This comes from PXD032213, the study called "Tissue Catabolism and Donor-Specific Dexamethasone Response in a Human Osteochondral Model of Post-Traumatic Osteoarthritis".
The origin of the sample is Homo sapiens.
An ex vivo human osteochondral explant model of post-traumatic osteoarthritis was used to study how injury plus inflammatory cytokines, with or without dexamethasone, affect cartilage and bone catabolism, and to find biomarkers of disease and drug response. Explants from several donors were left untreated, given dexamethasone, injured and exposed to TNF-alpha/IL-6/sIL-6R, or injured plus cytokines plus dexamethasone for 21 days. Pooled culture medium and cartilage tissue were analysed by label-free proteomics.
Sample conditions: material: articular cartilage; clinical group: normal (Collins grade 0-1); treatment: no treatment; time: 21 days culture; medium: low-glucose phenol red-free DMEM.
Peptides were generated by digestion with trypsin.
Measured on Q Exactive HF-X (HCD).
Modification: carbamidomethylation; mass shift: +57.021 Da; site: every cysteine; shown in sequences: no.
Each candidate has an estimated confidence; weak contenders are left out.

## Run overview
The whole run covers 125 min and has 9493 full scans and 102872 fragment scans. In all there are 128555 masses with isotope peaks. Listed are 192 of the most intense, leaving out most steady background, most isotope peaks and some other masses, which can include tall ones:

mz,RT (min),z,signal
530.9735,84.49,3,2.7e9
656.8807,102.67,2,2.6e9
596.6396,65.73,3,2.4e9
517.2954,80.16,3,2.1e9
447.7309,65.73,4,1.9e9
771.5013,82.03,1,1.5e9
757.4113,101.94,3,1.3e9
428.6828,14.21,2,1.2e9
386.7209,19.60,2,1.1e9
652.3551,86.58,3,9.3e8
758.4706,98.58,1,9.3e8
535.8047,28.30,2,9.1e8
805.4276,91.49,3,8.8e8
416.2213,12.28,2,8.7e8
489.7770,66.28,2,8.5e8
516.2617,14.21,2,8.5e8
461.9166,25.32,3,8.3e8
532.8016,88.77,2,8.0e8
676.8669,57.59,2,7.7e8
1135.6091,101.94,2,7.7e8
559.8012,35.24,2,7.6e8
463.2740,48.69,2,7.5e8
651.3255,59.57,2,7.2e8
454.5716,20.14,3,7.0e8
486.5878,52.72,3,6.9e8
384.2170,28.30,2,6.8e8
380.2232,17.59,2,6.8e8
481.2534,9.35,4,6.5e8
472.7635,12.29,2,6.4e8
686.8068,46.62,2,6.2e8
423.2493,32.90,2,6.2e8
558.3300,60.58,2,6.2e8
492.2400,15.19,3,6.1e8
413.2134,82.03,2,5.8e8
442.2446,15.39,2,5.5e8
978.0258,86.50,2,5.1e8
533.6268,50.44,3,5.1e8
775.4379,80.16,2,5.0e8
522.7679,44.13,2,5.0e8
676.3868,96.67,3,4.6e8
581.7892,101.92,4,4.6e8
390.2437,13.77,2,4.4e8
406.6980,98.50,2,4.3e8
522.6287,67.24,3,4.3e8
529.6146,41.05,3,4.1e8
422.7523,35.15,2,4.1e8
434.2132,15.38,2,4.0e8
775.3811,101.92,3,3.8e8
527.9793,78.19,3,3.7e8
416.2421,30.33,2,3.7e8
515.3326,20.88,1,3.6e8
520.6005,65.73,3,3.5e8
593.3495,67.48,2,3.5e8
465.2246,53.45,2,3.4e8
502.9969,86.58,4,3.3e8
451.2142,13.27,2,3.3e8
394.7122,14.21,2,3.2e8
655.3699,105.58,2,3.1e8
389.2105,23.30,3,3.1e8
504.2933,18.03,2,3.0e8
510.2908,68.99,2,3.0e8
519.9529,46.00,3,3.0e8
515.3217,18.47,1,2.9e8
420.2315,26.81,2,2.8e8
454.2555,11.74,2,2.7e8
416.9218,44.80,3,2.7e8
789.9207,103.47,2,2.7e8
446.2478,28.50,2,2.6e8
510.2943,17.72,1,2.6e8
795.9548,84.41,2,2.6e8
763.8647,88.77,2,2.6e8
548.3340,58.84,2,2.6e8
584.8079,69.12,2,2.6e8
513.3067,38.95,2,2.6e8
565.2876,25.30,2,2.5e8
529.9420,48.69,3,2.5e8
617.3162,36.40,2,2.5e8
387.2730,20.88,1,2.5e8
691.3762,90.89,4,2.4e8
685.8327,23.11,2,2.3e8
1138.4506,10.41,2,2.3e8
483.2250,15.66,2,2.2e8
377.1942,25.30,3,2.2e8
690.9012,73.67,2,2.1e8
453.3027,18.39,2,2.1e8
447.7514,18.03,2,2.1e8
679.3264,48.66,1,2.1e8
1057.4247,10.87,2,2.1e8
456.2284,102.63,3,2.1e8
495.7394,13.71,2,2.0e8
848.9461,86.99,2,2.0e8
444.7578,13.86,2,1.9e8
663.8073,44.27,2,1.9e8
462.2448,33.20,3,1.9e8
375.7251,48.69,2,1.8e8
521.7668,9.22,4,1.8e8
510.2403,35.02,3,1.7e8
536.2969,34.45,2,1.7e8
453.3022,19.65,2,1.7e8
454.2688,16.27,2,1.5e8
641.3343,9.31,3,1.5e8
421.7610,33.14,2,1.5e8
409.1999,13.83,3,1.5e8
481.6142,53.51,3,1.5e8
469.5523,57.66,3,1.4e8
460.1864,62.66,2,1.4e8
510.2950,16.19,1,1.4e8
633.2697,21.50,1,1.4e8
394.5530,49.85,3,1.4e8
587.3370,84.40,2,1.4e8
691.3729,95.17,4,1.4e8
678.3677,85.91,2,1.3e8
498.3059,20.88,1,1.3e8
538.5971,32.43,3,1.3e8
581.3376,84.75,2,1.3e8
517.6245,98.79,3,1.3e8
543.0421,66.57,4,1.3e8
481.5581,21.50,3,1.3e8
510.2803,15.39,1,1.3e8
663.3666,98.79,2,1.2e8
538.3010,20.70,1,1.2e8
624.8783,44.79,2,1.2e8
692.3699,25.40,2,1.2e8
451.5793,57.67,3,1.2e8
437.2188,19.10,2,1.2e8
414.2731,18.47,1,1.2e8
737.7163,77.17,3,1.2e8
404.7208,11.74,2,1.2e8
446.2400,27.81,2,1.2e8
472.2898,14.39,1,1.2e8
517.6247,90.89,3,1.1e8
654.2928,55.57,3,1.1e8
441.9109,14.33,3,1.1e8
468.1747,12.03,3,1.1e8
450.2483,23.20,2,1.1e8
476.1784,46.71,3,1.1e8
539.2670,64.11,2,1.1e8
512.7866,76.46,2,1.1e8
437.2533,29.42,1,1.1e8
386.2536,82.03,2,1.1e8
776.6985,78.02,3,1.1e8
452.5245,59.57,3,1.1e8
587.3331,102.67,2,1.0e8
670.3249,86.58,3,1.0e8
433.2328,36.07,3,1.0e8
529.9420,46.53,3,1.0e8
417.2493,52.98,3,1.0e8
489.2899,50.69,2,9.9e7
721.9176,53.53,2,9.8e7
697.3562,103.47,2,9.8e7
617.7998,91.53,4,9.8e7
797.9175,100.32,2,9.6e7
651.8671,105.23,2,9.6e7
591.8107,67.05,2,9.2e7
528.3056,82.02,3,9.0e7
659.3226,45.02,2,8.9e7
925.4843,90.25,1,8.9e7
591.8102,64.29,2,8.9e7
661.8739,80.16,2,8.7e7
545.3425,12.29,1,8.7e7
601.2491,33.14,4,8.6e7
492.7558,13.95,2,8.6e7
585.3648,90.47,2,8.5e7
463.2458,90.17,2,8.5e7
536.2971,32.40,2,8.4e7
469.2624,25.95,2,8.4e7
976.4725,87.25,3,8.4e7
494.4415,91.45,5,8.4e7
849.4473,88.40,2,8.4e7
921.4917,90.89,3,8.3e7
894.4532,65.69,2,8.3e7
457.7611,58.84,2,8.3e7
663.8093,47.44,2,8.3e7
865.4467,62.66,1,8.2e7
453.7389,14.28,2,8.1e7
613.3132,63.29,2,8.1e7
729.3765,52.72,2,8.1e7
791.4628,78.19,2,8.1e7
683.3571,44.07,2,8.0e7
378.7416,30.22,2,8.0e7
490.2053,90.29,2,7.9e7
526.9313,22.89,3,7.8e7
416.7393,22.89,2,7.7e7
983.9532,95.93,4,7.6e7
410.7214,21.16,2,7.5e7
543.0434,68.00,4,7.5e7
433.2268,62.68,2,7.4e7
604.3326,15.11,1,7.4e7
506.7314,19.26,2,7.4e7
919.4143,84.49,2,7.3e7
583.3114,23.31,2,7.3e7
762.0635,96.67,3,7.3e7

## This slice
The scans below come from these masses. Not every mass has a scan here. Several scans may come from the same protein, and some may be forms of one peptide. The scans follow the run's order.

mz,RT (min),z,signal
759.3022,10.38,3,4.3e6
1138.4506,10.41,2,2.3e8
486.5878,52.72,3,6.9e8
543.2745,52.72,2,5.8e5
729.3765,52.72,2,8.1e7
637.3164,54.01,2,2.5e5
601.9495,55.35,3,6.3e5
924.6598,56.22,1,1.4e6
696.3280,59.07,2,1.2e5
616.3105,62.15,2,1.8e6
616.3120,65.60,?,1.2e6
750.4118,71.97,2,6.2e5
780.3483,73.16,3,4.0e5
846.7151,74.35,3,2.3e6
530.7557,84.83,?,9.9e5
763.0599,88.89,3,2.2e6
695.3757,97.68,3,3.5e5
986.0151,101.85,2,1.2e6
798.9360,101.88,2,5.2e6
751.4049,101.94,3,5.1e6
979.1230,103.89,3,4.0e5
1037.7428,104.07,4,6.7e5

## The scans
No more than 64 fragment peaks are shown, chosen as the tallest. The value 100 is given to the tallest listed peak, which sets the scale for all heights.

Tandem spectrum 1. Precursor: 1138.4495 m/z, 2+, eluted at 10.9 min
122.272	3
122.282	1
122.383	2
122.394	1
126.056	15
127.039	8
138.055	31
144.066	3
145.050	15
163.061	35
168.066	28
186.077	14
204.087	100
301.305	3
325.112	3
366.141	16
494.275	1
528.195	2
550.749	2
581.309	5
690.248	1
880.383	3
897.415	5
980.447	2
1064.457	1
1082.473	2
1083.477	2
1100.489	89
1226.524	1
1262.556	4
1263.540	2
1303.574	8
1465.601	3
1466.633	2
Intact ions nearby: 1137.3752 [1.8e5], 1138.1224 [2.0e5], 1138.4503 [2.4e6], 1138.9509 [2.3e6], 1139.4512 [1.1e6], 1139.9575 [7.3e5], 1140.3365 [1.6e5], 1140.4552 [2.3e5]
Top hit: SN[Glycan:HexNAc2Hex6]DSGVYR
Certainty: 90%
From: Aggrecan core protein (ACAN, P16112)
Annotated peaks: HexNAc fragment oxonium = 138.055; HexNAc fragment oxonium = 144.066; HexNAc-2H2O oxonium = 168.066; HexNAc-H2O oxonium = 186.077; HexNAc oxonium = 204.087; HexHexNAc oxonium = 366.141; y4 = 494.275; Hex2HexNAc oxonium = 528.195; Y1²⁺ = 550.749; y5 = 581.309; Y0 = 897.415; Y1 = 1100.489; Y2 = 1303.574; Y3 = 1465.601

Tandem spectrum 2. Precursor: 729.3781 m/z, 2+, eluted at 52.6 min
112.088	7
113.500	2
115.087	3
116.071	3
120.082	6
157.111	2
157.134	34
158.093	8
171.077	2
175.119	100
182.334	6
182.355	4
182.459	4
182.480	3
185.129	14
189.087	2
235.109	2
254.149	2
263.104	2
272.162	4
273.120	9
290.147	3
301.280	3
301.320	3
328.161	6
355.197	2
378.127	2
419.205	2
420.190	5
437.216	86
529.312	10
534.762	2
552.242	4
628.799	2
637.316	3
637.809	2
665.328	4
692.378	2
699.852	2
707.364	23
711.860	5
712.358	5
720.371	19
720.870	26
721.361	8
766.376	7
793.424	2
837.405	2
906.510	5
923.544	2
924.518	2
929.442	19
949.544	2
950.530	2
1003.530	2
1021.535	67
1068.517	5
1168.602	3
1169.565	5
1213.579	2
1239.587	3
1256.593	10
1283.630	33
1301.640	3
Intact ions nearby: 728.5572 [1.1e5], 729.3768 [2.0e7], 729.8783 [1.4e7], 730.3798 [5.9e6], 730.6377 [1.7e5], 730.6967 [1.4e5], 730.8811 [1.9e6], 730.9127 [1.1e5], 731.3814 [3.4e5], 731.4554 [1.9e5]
Top hit: AISTRYTLDFDR
Certainty: 99%
From: Aggrecan core protein (ACAN, P16112)
Annotated peaks: R-NH3 immonium = 112.088; F immonium = 120.082; y1-H2O = 157.111; a2 = 157.134; y1-NH3 = 158.093; int(ST-H2O) = 171.077; y1 = 175.119; b2 = 185.129; int(ST) = 189.087; int(DF-CO) = 235.109; b3-H2O = 254.149; int(DF) = 263.104; b3 = 272.162; y2-NH3 = 273.120; y2 = 290.147; b4-H2O = 355.197; y3-H2O = 419.205; y3-NH3 = 420.190; y3 = 437.216; b5 = 529.312; y8-NH3²⁺ = 534.762; y4 = 552.242; y10-NH3²⁺ = 628.799; y10²⁺ = 637.316; y5 = 665.328; b6 = 692.378; precursor-H2O²⁺ = 720.371; precursor-NH3²⁺ = 720.870; y6 = 766.376; b7 = 793.424; b8 = 906.510; y7 = 929.442; b9-H2O = 1003.530; b9 = 1021.535; y8-NH3 = 1068.517; b10 = 1168.602; y9-NH3 = 1169.565; y10-NH3 = 1256.593; b11 = 1283.630

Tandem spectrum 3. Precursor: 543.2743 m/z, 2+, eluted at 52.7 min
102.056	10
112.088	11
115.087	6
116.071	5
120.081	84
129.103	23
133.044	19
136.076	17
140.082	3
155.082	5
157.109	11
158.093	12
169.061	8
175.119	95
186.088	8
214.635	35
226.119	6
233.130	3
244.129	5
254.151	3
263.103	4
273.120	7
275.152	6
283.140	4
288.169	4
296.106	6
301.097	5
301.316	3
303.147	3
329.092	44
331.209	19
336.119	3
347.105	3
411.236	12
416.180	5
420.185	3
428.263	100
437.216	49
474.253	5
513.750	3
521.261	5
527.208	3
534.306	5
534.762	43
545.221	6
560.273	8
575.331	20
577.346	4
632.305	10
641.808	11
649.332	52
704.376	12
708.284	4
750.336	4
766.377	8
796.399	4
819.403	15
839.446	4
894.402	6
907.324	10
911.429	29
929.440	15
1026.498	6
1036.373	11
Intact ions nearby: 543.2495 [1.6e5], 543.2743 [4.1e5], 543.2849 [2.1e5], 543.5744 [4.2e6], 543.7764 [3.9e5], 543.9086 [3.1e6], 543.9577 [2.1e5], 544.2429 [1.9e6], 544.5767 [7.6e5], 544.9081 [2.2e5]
Against scan 2, the neutral mass is about 372.21 Da lighter. The two peak together, so the shorter may have broken off the longer in the ion source. Shared peaks include scan 2's y1, y3, y6 and y7. Moved by the same mass: scan 2's b8 to 534.306 (b4 here), b9 to 649.332 (b5 here), b10 to 796.399 (b6 here), b11 to 911.429 (b7 here).
Top hit: RYTLDFDR
Certainty: 99%
From: Aggrecan core protein (ACAN, P16112)
Annotated peaks: R-NH3 immonium = 112.088; F immonium = 120.081; Y immonium = 136.076; y1-H2O = 157.109; y1-NH3 = 158.093; y1 = 175.119; int(DF) = 263.103; y2-NH3 = 273.120; b2-NH3 = 303.147; y3-NH3 = 420.185; y3 = 437.216; b4 = 534.306; precursor-NH3²⁺ = 534.762; b5-NH3 = 632.305; b5 = 649.332; y6 = 766.377; b6 = 796.399; b7-NH3 = 894.402; b7 = 911.429; y7 = 929.440

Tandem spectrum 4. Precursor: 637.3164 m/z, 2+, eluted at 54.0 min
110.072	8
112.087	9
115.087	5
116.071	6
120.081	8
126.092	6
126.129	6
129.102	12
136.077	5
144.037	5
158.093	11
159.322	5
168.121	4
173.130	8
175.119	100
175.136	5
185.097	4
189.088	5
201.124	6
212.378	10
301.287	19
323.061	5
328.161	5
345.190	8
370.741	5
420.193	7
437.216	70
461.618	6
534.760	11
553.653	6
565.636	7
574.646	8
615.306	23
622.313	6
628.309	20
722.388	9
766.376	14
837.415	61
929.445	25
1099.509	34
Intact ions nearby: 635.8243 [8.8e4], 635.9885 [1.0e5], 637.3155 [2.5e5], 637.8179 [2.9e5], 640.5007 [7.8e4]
Compared with scan 2, the neutral mass is about 184.12 Da lighter. Recurring here: that scan's y1, y3, y6 and y7. Moved by the same mass: that scan's b5 to 345.190 (b3 here), b8 to 722.388 (b6 here), b9 to 837.415 (b7 here), b11 to 1099.509 (b9 here).
Top hit: STRYTLDFDR
Certainty: 99%
From: Aggrecan core protein (ACAN, P16112)
Annotated peaks: R-NH3 immonium = 112.087; F immonium = 120.081; Y immonium = 136.077; y1-NH3 = 158.093; y1 = 175.119; b2 = 189.088; b3-NH3 = 328.161; b3 = 345.190; y3-NH3 = 420.193; y3 = 437.216; y8-NH3²⁺ = 534.760; precursor-H2O²⁺ = 628.309; b6 = 722.388; y6 = 766.376; b7 = 837.415; y7 = 929.445; b9 = 1099.509

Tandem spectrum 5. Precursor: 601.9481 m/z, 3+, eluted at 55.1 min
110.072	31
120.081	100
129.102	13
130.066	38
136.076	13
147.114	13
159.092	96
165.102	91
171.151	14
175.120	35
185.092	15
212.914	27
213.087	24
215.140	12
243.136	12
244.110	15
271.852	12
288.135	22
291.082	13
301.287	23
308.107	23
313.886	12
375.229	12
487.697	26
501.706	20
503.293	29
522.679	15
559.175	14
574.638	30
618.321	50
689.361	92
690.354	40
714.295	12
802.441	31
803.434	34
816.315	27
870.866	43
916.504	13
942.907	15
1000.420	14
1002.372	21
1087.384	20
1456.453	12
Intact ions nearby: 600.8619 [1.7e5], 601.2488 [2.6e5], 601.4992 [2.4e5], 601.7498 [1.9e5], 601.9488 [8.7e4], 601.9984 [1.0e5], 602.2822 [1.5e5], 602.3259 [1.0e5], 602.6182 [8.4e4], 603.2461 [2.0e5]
Top hit: FHQCDAGWLADQTVR
Certainty: 99%
From: Aggrecan core protein (ACAN, P16112)
Annotated peaks: H immonium = 110.072; F immonium = 120.081; W immonium = 159.092; y1 = 175.120; int(GW) = 244.110; y3 = 375.229; b8²⁺ = 501.706; y4 = 503.293; y5 = 618.321; y6 = 689.361; y7 = 802.441; b7 = 816.315; b8 = 1002.372

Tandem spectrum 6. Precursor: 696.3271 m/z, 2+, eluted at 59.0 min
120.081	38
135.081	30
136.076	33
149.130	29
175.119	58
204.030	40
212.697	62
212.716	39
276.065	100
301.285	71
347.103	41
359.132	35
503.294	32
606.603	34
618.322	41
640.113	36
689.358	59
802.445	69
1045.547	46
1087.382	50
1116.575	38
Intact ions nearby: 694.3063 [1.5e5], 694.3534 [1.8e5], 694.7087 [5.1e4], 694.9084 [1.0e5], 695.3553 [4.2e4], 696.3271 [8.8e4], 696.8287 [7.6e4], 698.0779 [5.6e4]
Compared with scan 5, this peptide measures about 412.18 Da lighter. Shared peaks include that scan's y1, y4, y5, y6 and y7.
Top hit: CDAGWLADQTVR
Certainty: 99%
From: Aggrecan core protein (ACAN, P16112) (or a close relative)
Annotated peaks: y1 = 175.119; b2 = 276.065; b3 = 347.103; y4 = 503.294; y5 = 618.322; y6 = 689.358; y7 = 802.445; y9 = 1045.547; y10 = 1116.575

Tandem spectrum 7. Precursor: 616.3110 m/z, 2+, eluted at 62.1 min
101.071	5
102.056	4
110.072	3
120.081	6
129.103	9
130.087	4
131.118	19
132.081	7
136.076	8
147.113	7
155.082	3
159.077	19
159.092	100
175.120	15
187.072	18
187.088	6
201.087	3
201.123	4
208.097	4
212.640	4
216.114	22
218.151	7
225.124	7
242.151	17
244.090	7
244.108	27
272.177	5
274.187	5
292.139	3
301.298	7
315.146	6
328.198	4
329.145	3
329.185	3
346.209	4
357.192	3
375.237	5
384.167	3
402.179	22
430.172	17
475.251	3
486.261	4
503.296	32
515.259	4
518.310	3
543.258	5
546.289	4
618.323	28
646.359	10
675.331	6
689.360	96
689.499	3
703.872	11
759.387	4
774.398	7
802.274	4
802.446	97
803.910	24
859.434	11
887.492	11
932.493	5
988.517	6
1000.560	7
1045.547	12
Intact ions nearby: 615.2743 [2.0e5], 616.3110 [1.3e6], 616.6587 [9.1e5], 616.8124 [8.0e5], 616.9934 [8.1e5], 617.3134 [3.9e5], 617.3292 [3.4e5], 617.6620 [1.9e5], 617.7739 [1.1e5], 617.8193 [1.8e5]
Relative to scan 6, the neutral mass is about 160.03 Da lighter. Recurring here: scan 6's y1, y4, y5, y6, y7 and y9. Shifted by that mass: that scan's b3 to 187.072 (b2 here).
Top hit: DAGWLADQTVR
Certainty: 99%
From: Aggrecan core protein (ACAN, P16112) (or a close relative)
Annotated peaks: Q immonium = 101.071; a2 = 159.077; W immonium = 159.092; y1 = 175.120; b2 = 187.072; int(TV) = 201.123; int(GW-CO) = 216.114; int(GW) = 244.108; y2 = 274.187; int(AGW) = 315.146; int(QTV) = 329.185; int(GWL) = 357.192; y3 = 375.237; a4 = 402.179; b4 = 430.172; y4 = 503.296; b5 = 543.258; y5 = 618.323; y6 = 689.360; y7 = 802.446; y8 = 988.517; y9 = 1045.547

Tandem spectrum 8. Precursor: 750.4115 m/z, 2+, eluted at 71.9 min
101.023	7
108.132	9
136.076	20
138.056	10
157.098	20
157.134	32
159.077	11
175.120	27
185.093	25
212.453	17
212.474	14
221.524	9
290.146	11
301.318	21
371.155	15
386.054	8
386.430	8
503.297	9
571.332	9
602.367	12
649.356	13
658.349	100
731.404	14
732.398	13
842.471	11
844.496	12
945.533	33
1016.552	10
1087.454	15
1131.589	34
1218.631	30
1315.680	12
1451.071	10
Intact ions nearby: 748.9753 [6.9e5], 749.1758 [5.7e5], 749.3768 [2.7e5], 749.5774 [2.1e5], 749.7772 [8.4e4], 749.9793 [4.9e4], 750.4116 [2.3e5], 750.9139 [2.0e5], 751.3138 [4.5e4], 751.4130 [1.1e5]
Top hit: AIPSDATLEVQSLR
Certainty: 99%
From: Aggrecan core protein (ACAN, P16112)
Annotated peaks: int(PS-CO) = 157.098; a2 = 157.134; y1 = 175.120; int(PS) = 185.093; int(PSDA) = 371.155; y4 = 503.297; y5 = 602.367; y12²⁺ = 658.349; y6 = 731.404; y7 = 844.496; y8 = 945.533; y10 = 1131.589; y11 = 1218.631; y12 = 1315.680

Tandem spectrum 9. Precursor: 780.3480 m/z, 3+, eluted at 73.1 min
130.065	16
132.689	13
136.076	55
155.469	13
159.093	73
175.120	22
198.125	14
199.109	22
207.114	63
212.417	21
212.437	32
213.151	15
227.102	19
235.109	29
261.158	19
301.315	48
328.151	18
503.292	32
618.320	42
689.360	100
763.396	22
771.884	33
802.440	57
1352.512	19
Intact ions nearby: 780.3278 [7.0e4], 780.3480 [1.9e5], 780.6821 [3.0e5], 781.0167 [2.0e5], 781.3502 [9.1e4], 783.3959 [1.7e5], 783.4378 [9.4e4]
Against scan 5, this peptide measures about 535.20 Da heavier. The peaks in common include scan 5's y1, y4, y5, y6 and y7.
Top hit: AYEDGFHQCDAGWLADQTVR
Certainty: 90%
From: Aggrecan core protein (ACAN, P16112)
Annotated peaks: Y immonium = 136.076; W immonium = 159.093; y1 = 175.120; a2 = 207.114; b2 = 235.109; y4 = 503.292; y5 = 618.320; y6 = 689.360; y7 = 802.440

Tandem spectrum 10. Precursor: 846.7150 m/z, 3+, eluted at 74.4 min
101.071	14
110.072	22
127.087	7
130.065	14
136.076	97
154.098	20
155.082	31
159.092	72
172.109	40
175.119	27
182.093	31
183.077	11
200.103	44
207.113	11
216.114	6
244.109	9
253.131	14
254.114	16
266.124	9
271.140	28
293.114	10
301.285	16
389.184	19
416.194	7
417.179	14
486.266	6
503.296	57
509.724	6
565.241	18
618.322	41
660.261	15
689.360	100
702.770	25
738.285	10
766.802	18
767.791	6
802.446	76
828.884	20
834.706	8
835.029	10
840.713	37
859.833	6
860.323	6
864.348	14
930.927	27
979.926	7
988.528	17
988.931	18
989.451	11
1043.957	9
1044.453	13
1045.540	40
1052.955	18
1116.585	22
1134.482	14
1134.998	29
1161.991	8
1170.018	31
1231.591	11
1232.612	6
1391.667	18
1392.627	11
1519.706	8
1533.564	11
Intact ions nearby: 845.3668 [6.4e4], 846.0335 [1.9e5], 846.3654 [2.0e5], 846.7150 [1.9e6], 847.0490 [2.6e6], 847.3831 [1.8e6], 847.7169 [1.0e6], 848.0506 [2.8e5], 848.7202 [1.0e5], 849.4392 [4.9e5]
Compared with scan 9, this peptide measures about 199.10 Da heavier. Shared peaks include scan 9's y1, y4, y5, y6 and y7.
Top hit: QAAYEDGFHQCDAGWLADQTVR
Certainty: 99%
From: Aggrecan core protein (ACAN, P16112)
Annotated peaks: a1 = 101.071; H immonium = 110.072; Y immonium = 136.076; W immonium = 159.092; a2 = 172.109; y1 = 175.119; b2-H2O = 182.093; b2-NH3 = 183.077; b2 = 200.103; int(GW-CO) = 216.114; int(GW) = 244.109; b3-H2O = 253.131; b3-NH3 = 254.114; int(HQ) = 266.124; b3 = 271.140; int(YE) = 293.114; b4-H2O = 416.194; b4-NH3 = 417.179; y4-NH3 = 486.266; y4 = 503.296; b10-H2O²⁺ = 565.241; y5 = 618.322; b6-H2O = 660.261; y6 = 689.360; b12-H2O²⁺ = 702.770; b13-H2O²⁺ = 738.285; b14-H2O²⁺ = 766.802; y7 = 802.446; y14²⁺ = 828.884; precursor-H2O³⁺ = 840.713; b15-H2O²⁺ = 859.833; b15-NH3²⁺ = 860.323; b8-H2O = 864.348; y16²⁺ = 930.927; y17-NH3²⁺ = 979.926; y8 = 988.528; y18-H2O²⁺ = 1043.957; y18-NH3²⁺ = 1044.453; y9 = 1045.540; y18²⁺ = 1052.955; y10 = 1116.585; y19²⁺ = 1134.482; y20²⁺ = 1170.018; y13 = 1519.706; b14-NH3 = 1533.564

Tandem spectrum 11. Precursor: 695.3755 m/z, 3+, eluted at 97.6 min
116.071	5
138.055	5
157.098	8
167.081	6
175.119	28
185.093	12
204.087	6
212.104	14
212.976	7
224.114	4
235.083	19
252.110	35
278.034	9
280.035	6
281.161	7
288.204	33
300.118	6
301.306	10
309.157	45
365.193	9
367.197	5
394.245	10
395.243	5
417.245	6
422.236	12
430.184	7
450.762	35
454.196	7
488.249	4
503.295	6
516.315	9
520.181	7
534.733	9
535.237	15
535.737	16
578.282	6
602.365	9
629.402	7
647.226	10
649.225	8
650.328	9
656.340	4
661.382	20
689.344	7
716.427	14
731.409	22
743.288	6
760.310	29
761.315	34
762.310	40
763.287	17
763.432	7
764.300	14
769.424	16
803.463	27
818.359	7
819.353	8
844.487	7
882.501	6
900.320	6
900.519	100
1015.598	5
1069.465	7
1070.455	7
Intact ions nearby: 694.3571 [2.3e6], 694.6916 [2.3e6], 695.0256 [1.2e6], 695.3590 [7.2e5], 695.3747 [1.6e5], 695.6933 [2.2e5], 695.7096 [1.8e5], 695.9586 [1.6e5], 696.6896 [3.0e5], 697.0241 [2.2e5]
Compared with scan 8, this peptide measures about 584.30 Da heavier. Recurring here: scan 8's y1, y4, y5, y6 and y7.
Top hit: LPNYPAIPSDATLEVQSLR
Certainty: 90%
From: Aggrecan core protein (ACAN, P16112)
Annotated peaks: y1 = 175.119; y2 = 288.204; b4 = 488.249; y4 = 503.295; y5 = 602.365; b6 = 656.340; y6 = 731.409; b7 = 769.424; y7 = 844.487

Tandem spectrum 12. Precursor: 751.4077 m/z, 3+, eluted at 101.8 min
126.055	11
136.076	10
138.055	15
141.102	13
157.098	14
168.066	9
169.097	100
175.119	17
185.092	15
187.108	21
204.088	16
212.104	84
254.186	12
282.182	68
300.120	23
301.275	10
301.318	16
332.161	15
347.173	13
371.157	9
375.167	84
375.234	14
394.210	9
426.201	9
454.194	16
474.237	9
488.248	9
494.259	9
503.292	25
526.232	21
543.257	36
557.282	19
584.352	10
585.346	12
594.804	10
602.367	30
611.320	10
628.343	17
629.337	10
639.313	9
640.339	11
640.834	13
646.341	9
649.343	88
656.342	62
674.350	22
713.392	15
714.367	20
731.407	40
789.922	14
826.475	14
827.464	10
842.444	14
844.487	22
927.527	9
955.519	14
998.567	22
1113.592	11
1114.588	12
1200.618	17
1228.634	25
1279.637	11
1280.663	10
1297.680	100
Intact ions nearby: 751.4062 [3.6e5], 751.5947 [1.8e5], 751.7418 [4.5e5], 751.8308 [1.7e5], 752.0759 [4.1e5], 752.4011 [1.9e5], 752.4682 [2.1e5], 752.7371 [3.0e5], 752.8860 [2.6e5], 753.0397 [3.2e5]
Relative to scan 11, the neutral mass is about 168.10 Da heavier. The peaks in common include scan 11's y1, y4, y5, y6 and y7.
Top hit: VSLPNYPAIPSDAT[Dehydrated]LEVQSLR
Certainty: 90%
From: Aggrecan core protein (ACAN, P16112)
Annotated peaks: Y immonium = 136.076; int(PS-CO) = 157.098; b2-H2O = 169.097; y1 = 175.119; int(PS) = 185.092; b2 = 187.108; int(PN) = 212.104; b3-H2O = 282.182; int(PSD) = 300.120; int(YPA) = 332.161; int(PSDA) = 371.157; int(PNY) = 375.167; y3 = 375.234; int(PSDAT[Dehydrated]) = 454.194; int(LPNY) = 488.248; b5-NH3 = 494.259; y4 = 503.292; int(PNYPA) = 543.257; y5-H2O = 584.352; y5-NH3 = 585.346; y5 = 602.367; y12-H2O²⁺ = 640.339; y12-NH3²⁺ = 640.834; y12²⁺ = 649.343; b6-H2O = 656.342; b6 = 674.350; y6-H2O = 713.392; y6-NH3 = 714.367; y6 = 731.407; y15²⁺ = 789.922; y7-H2O = 826.475; y7-NH3 = 827.464; b8 = 842.444; y7 = 844.487; y8 = 927.527; b9 = 955.519; y9 = 998.567; y10 = 1113.592; y10 iso1 = 1114.588; y11 = 1200.618; y12-NH3 = 1280.663; y12 = 1297.680

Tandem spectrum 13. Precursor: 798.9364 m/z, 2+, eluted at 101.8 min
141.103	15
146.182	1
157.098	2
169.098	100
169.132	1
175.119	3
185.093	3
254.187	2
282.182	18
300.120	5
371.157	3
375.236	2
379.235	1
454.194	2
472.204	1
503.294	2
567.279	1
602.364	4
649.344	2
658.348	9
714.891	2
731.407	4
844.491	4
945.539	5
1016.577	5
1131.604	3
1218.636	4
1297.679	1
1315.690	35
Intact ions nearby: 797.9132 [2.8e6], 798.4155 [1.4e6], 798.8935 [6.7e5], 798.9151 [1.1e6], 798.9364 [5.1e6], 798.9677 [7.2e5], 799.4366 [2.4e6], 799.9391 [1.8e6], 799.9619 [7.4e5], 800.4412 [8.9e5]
Compared with scan 8, the neutral mass is about 97.05 Da heavier. Recurring here: scan 8's y5, y6, y7, y8, y10, y11, y12 and y12²⁺.
Top hit: PAIPSDATLEVQSLR
Certainty: 99%
From: Aggrecan core protein (ACAN, P16112)
Annotated peaks: a2 = 141.103; int(PS-CO) = 157.098; b2 = 169.098; y1 = 175.119; int(PS) = 185.093; a3 = 254.187; b3 = 282.182; int(PSD) = 300.120; int(PSDA) = 371.157; y3 = 375.236; b4 = 379.235; int(PSDAT) = 472.204; y4 = 503.294; y5 = 602.364; y12-H2O²⁺ = 649.344; y12²⁺ = 658.348; y13²⁺ = 714.891; y6 = 731.407; y7 = 844.491; y8 = 945.539; y9 = 1016.577; y10 = 1131.604; y11 = 1218.636; y12-H2O = 1297.679; y12 = 1315.690

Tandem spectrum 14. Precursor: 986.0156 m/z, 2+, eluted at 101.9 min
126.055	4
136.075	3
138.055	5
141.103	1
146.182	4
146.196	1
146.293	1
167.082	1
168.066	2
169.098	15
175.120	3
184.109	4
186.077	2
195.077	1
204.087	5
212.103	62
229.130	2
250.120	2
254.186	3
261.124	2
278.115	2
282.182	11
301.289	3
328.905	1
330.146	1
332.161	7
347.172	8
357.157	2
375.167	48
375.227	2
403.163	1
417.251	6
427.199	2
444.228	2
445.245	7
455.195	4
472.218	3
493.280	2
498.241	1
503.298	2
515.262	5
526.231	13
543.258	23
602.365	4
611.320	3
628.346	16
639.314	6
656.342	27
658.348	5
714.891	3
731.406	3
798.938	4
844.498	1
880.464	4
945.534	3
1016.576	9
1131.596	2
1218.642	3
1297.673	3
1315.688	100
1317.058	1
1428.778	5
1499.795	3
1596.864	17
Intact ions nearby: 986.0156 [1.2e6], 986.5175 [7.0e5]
Relative to scan 11, this peptide measures about 113.09 Da lighter. Recurring here: scan 11's y1, y4, y5, y6 and y7. Moved by the same mass: scan 11's b4 to 375.167 (b3 here), b6 to 543.258 (b5 here), b7 to 656.342 (b6 here).
Top hit: PNYPAIPSDATLEVQSLR
Certainty: 99%
From: Aggrecan core protein (ACAN, P16112)
Annotated peaks: Y immonium = 136.075; int(PA-CO) = 141.103; int(PA) = 169.098; y1 = 175.120; a2 = 184.109; b2-NH3 = 195.077; b2 = 212.103; int(NY-CO) = 250.120; int(YP) = 261.124; int(NY) = 278.115; int(PAI) = 282.182; int(YPA) = 332.161; a3 = 347.172; b3-H2O = 357.157; b3 = 375.167; a4 = 444.228; int(YPAI) = 445.245; b4-NH3 = 455.195; b4 = 472.218; y4 = 503.298; a5 = 515.262; b5-NH3 = 526.231; b5 = 543.258; y5 = 602.365; a6 = 628.346; b6-NH3 = 639.314; b6 = 656.342; y12²⁺ = 658.348; y13²⁺ = 714.891; y6 = 731.406; y15²⁺ = 798.938; y7 = 844.498; y16²⁺ = 880.464; y8 = 945.534; y9 = 1016.576; y10 = 1131.596; y11 = 1218.642; y12-H2O = 1297.673; y12 = 1315.688; y13 = 1428.778; y14 = 1499.795; y15 = 1596.864

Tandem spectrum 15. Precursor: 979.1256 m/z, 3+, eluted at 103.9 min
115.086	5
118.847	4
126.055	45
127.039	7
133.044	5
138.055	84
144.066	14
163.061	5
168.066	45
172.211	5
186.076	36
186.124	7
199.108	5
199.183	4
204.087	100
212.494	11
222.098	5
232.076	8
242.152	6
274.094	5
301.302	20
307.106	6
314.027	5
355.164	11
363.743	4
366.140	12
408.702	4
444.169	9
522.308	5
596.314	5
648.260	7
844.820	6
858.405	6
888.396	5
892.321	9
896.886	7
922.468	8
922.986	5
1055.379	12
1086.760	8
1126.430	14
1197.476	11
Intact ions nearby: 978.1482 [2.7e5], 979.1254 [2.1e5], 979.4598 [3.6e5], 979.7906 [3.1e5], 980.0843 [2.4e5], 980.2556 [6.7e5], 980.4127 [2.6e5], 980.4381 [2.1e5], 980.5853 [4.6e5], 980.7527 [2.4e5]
Top hit: ACLQNSAIIATPEQLQAAYEDGFHQC
Certainty: 90%
From: Aggrecan core protein (ACAN, P16112)
Annotated peaks: C(cam) immonium = 133.044; b2 = 232.076; y2 = 307.106; y3 = 444.169; y5 = 648.260; b8 = 858.405; y7 = 892.321; y15²⁺ = 896.886; y8 = 1055.379; y9 = 1126.430; y10 = 1197.476

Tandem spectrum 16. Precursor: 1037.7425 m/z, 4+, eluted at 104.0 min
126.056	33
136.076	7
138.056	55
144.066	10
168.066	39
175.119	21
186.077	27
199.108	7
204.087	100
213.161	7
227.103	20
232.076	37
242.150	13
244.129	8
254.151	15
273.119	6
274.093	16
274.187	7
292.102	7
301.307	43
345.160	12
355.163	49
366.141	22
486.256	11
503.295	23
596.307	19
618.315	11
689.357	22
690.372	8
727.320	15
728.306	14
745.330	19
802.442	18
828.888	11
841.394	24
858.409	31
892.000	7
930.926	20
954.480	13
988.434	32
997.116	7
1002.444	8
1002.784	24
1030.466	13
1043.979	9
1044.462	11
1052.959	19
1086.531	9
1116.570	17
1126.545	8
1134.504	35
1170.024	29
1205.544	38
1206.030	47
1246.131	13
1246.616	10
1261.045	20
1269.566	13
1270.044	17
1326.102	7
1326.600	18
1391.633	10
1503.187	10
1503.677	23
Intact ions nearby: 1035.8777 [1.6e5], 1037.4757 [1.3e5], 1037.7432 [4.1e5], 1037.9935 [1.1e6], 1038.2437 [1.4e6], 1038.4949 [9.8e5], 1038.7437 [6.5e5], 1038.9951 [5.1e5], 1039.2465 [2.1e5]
Compared with scan 15, the neutral mass is about 1212.59 Da heavier. Shared peaks include that scan's b2 and b8. Shifted by that mass, divided by the ion's charge: scan 15's y15²⁺ to 1503.187 (y26²⁺ here).
Top hit: ACLQNSAIIATPEQLQAAYEDGFHQCDAGWLADQTVR
Certainty: 99%
From: Aggrecan core protein (ACAN, P16112)
Annotated peaks: Y immonium = 136.076; y1 = 175.119; int(TP) = 199.108; int(PE) = 227.103; b2 = 232.076; int(LQ) = 242.150; int(NSA) = 273.119; y2 = 274.187; b3 = 345.160; int(PEQ) = 355.163; y8-NH3²⁺ = 486.256; y4 = 503.295; int(PEQLQ) = 596.307; y5 = 618.315; y6 = 689.357; b7-H2O = 727.320; b7-NH3 = 728.306; b7 = 745.330; y7 = 802.442; y14²⁺ = 828.888; b8-NH3 = 841.394; b8 = 858.409; y16²⁺ = 930.926; b9-NH3 = 954.480; y17²⁺ = 988.434; y26³⁺ = 1002.444; y26³⁺ iso1 = 1002.784; y18-NH3²⁺ = 1044.462; y18²⁺ = 1052.959; y10 = 1116.570; b11-NH3 = 1126.545; y19²⁺ = 1134.504; y20²⁺ = 1170.024; y21²⁺ = 1205.544; y22-NH3²⁺ = 1261.045; y22²⁺ = 1269.566; y23²⁺ = 1326.102; y23²⁺ iso1 = 1326.600; y12 = 1391.633; y26²⁺ = 1503.187; y26²⁺ iso1 = 1503.677

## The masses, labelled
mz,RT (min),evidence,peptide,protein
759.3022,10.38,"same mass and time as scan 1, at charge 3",SN[Glycan:HexNAc2Hex6]DSGVYR,ACAN
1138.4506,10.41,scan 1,SN[Glycan:HexNAc2Hex6]DSGVYR,ACAN
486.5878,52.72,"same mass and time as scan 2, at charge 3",AISTRYTLDFDR,ACAN
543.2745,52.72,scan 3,RYTLDFDR,ACAN
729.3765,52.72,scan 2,AISTRYTLDFDR,ACAN
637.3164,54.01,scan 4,STRYTLDFDR,ACAN
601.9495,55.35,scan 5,FHQCDAGWLADQTVR,ACAN
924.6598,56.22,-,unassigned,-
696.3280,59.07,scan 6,CDAGWLADQTVR,ACAN (or a close relative)
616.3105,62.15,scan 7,DAGWLADQTVR,ACAN (or a close relative)
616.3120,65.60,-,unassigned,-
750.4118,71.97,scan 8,AIPSDATLEVQSLR,ACAN
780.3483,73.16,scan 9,AYEDGFHQCDAGWLADQTVR,ACAN
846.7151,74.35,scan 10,QAAYEDGFHQCDAGWLADQTVR,ACAN
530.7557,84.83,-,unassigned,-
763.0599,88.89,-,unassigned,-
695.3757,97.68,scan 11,LPNYPAIPSDATLEVQSLR,ACAN
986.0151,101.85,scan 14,PNYPAIPSDATLEVQSLR,ACAN
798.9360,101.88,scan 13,PAIPSDATLEVQSLR,ACAN
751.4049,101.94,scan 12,VSLPNYPAIPSDAT[Dehydrated]LEVQSLR,ACAN
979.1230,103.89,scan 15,ACLQNSAIIATPEQLQAAYEDGFHQC,ACAN
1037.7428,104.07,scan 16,ACLQNSAIIATPEQLQAAYEDGFHQCDAGWLADQTVR,ACAN

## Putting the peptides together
- Scans 1, 2, 3, 4, 5, 6, 7, 8, 9, 10, 11, 12, 13, 14, 15 and 16: 16 peptides of Aggrecan core protein (ACAN, P16112). These scans cover residues 104-132, 159-170 and 174-210 of its 2530 residues. 2 of the peptides could also come from a close relative.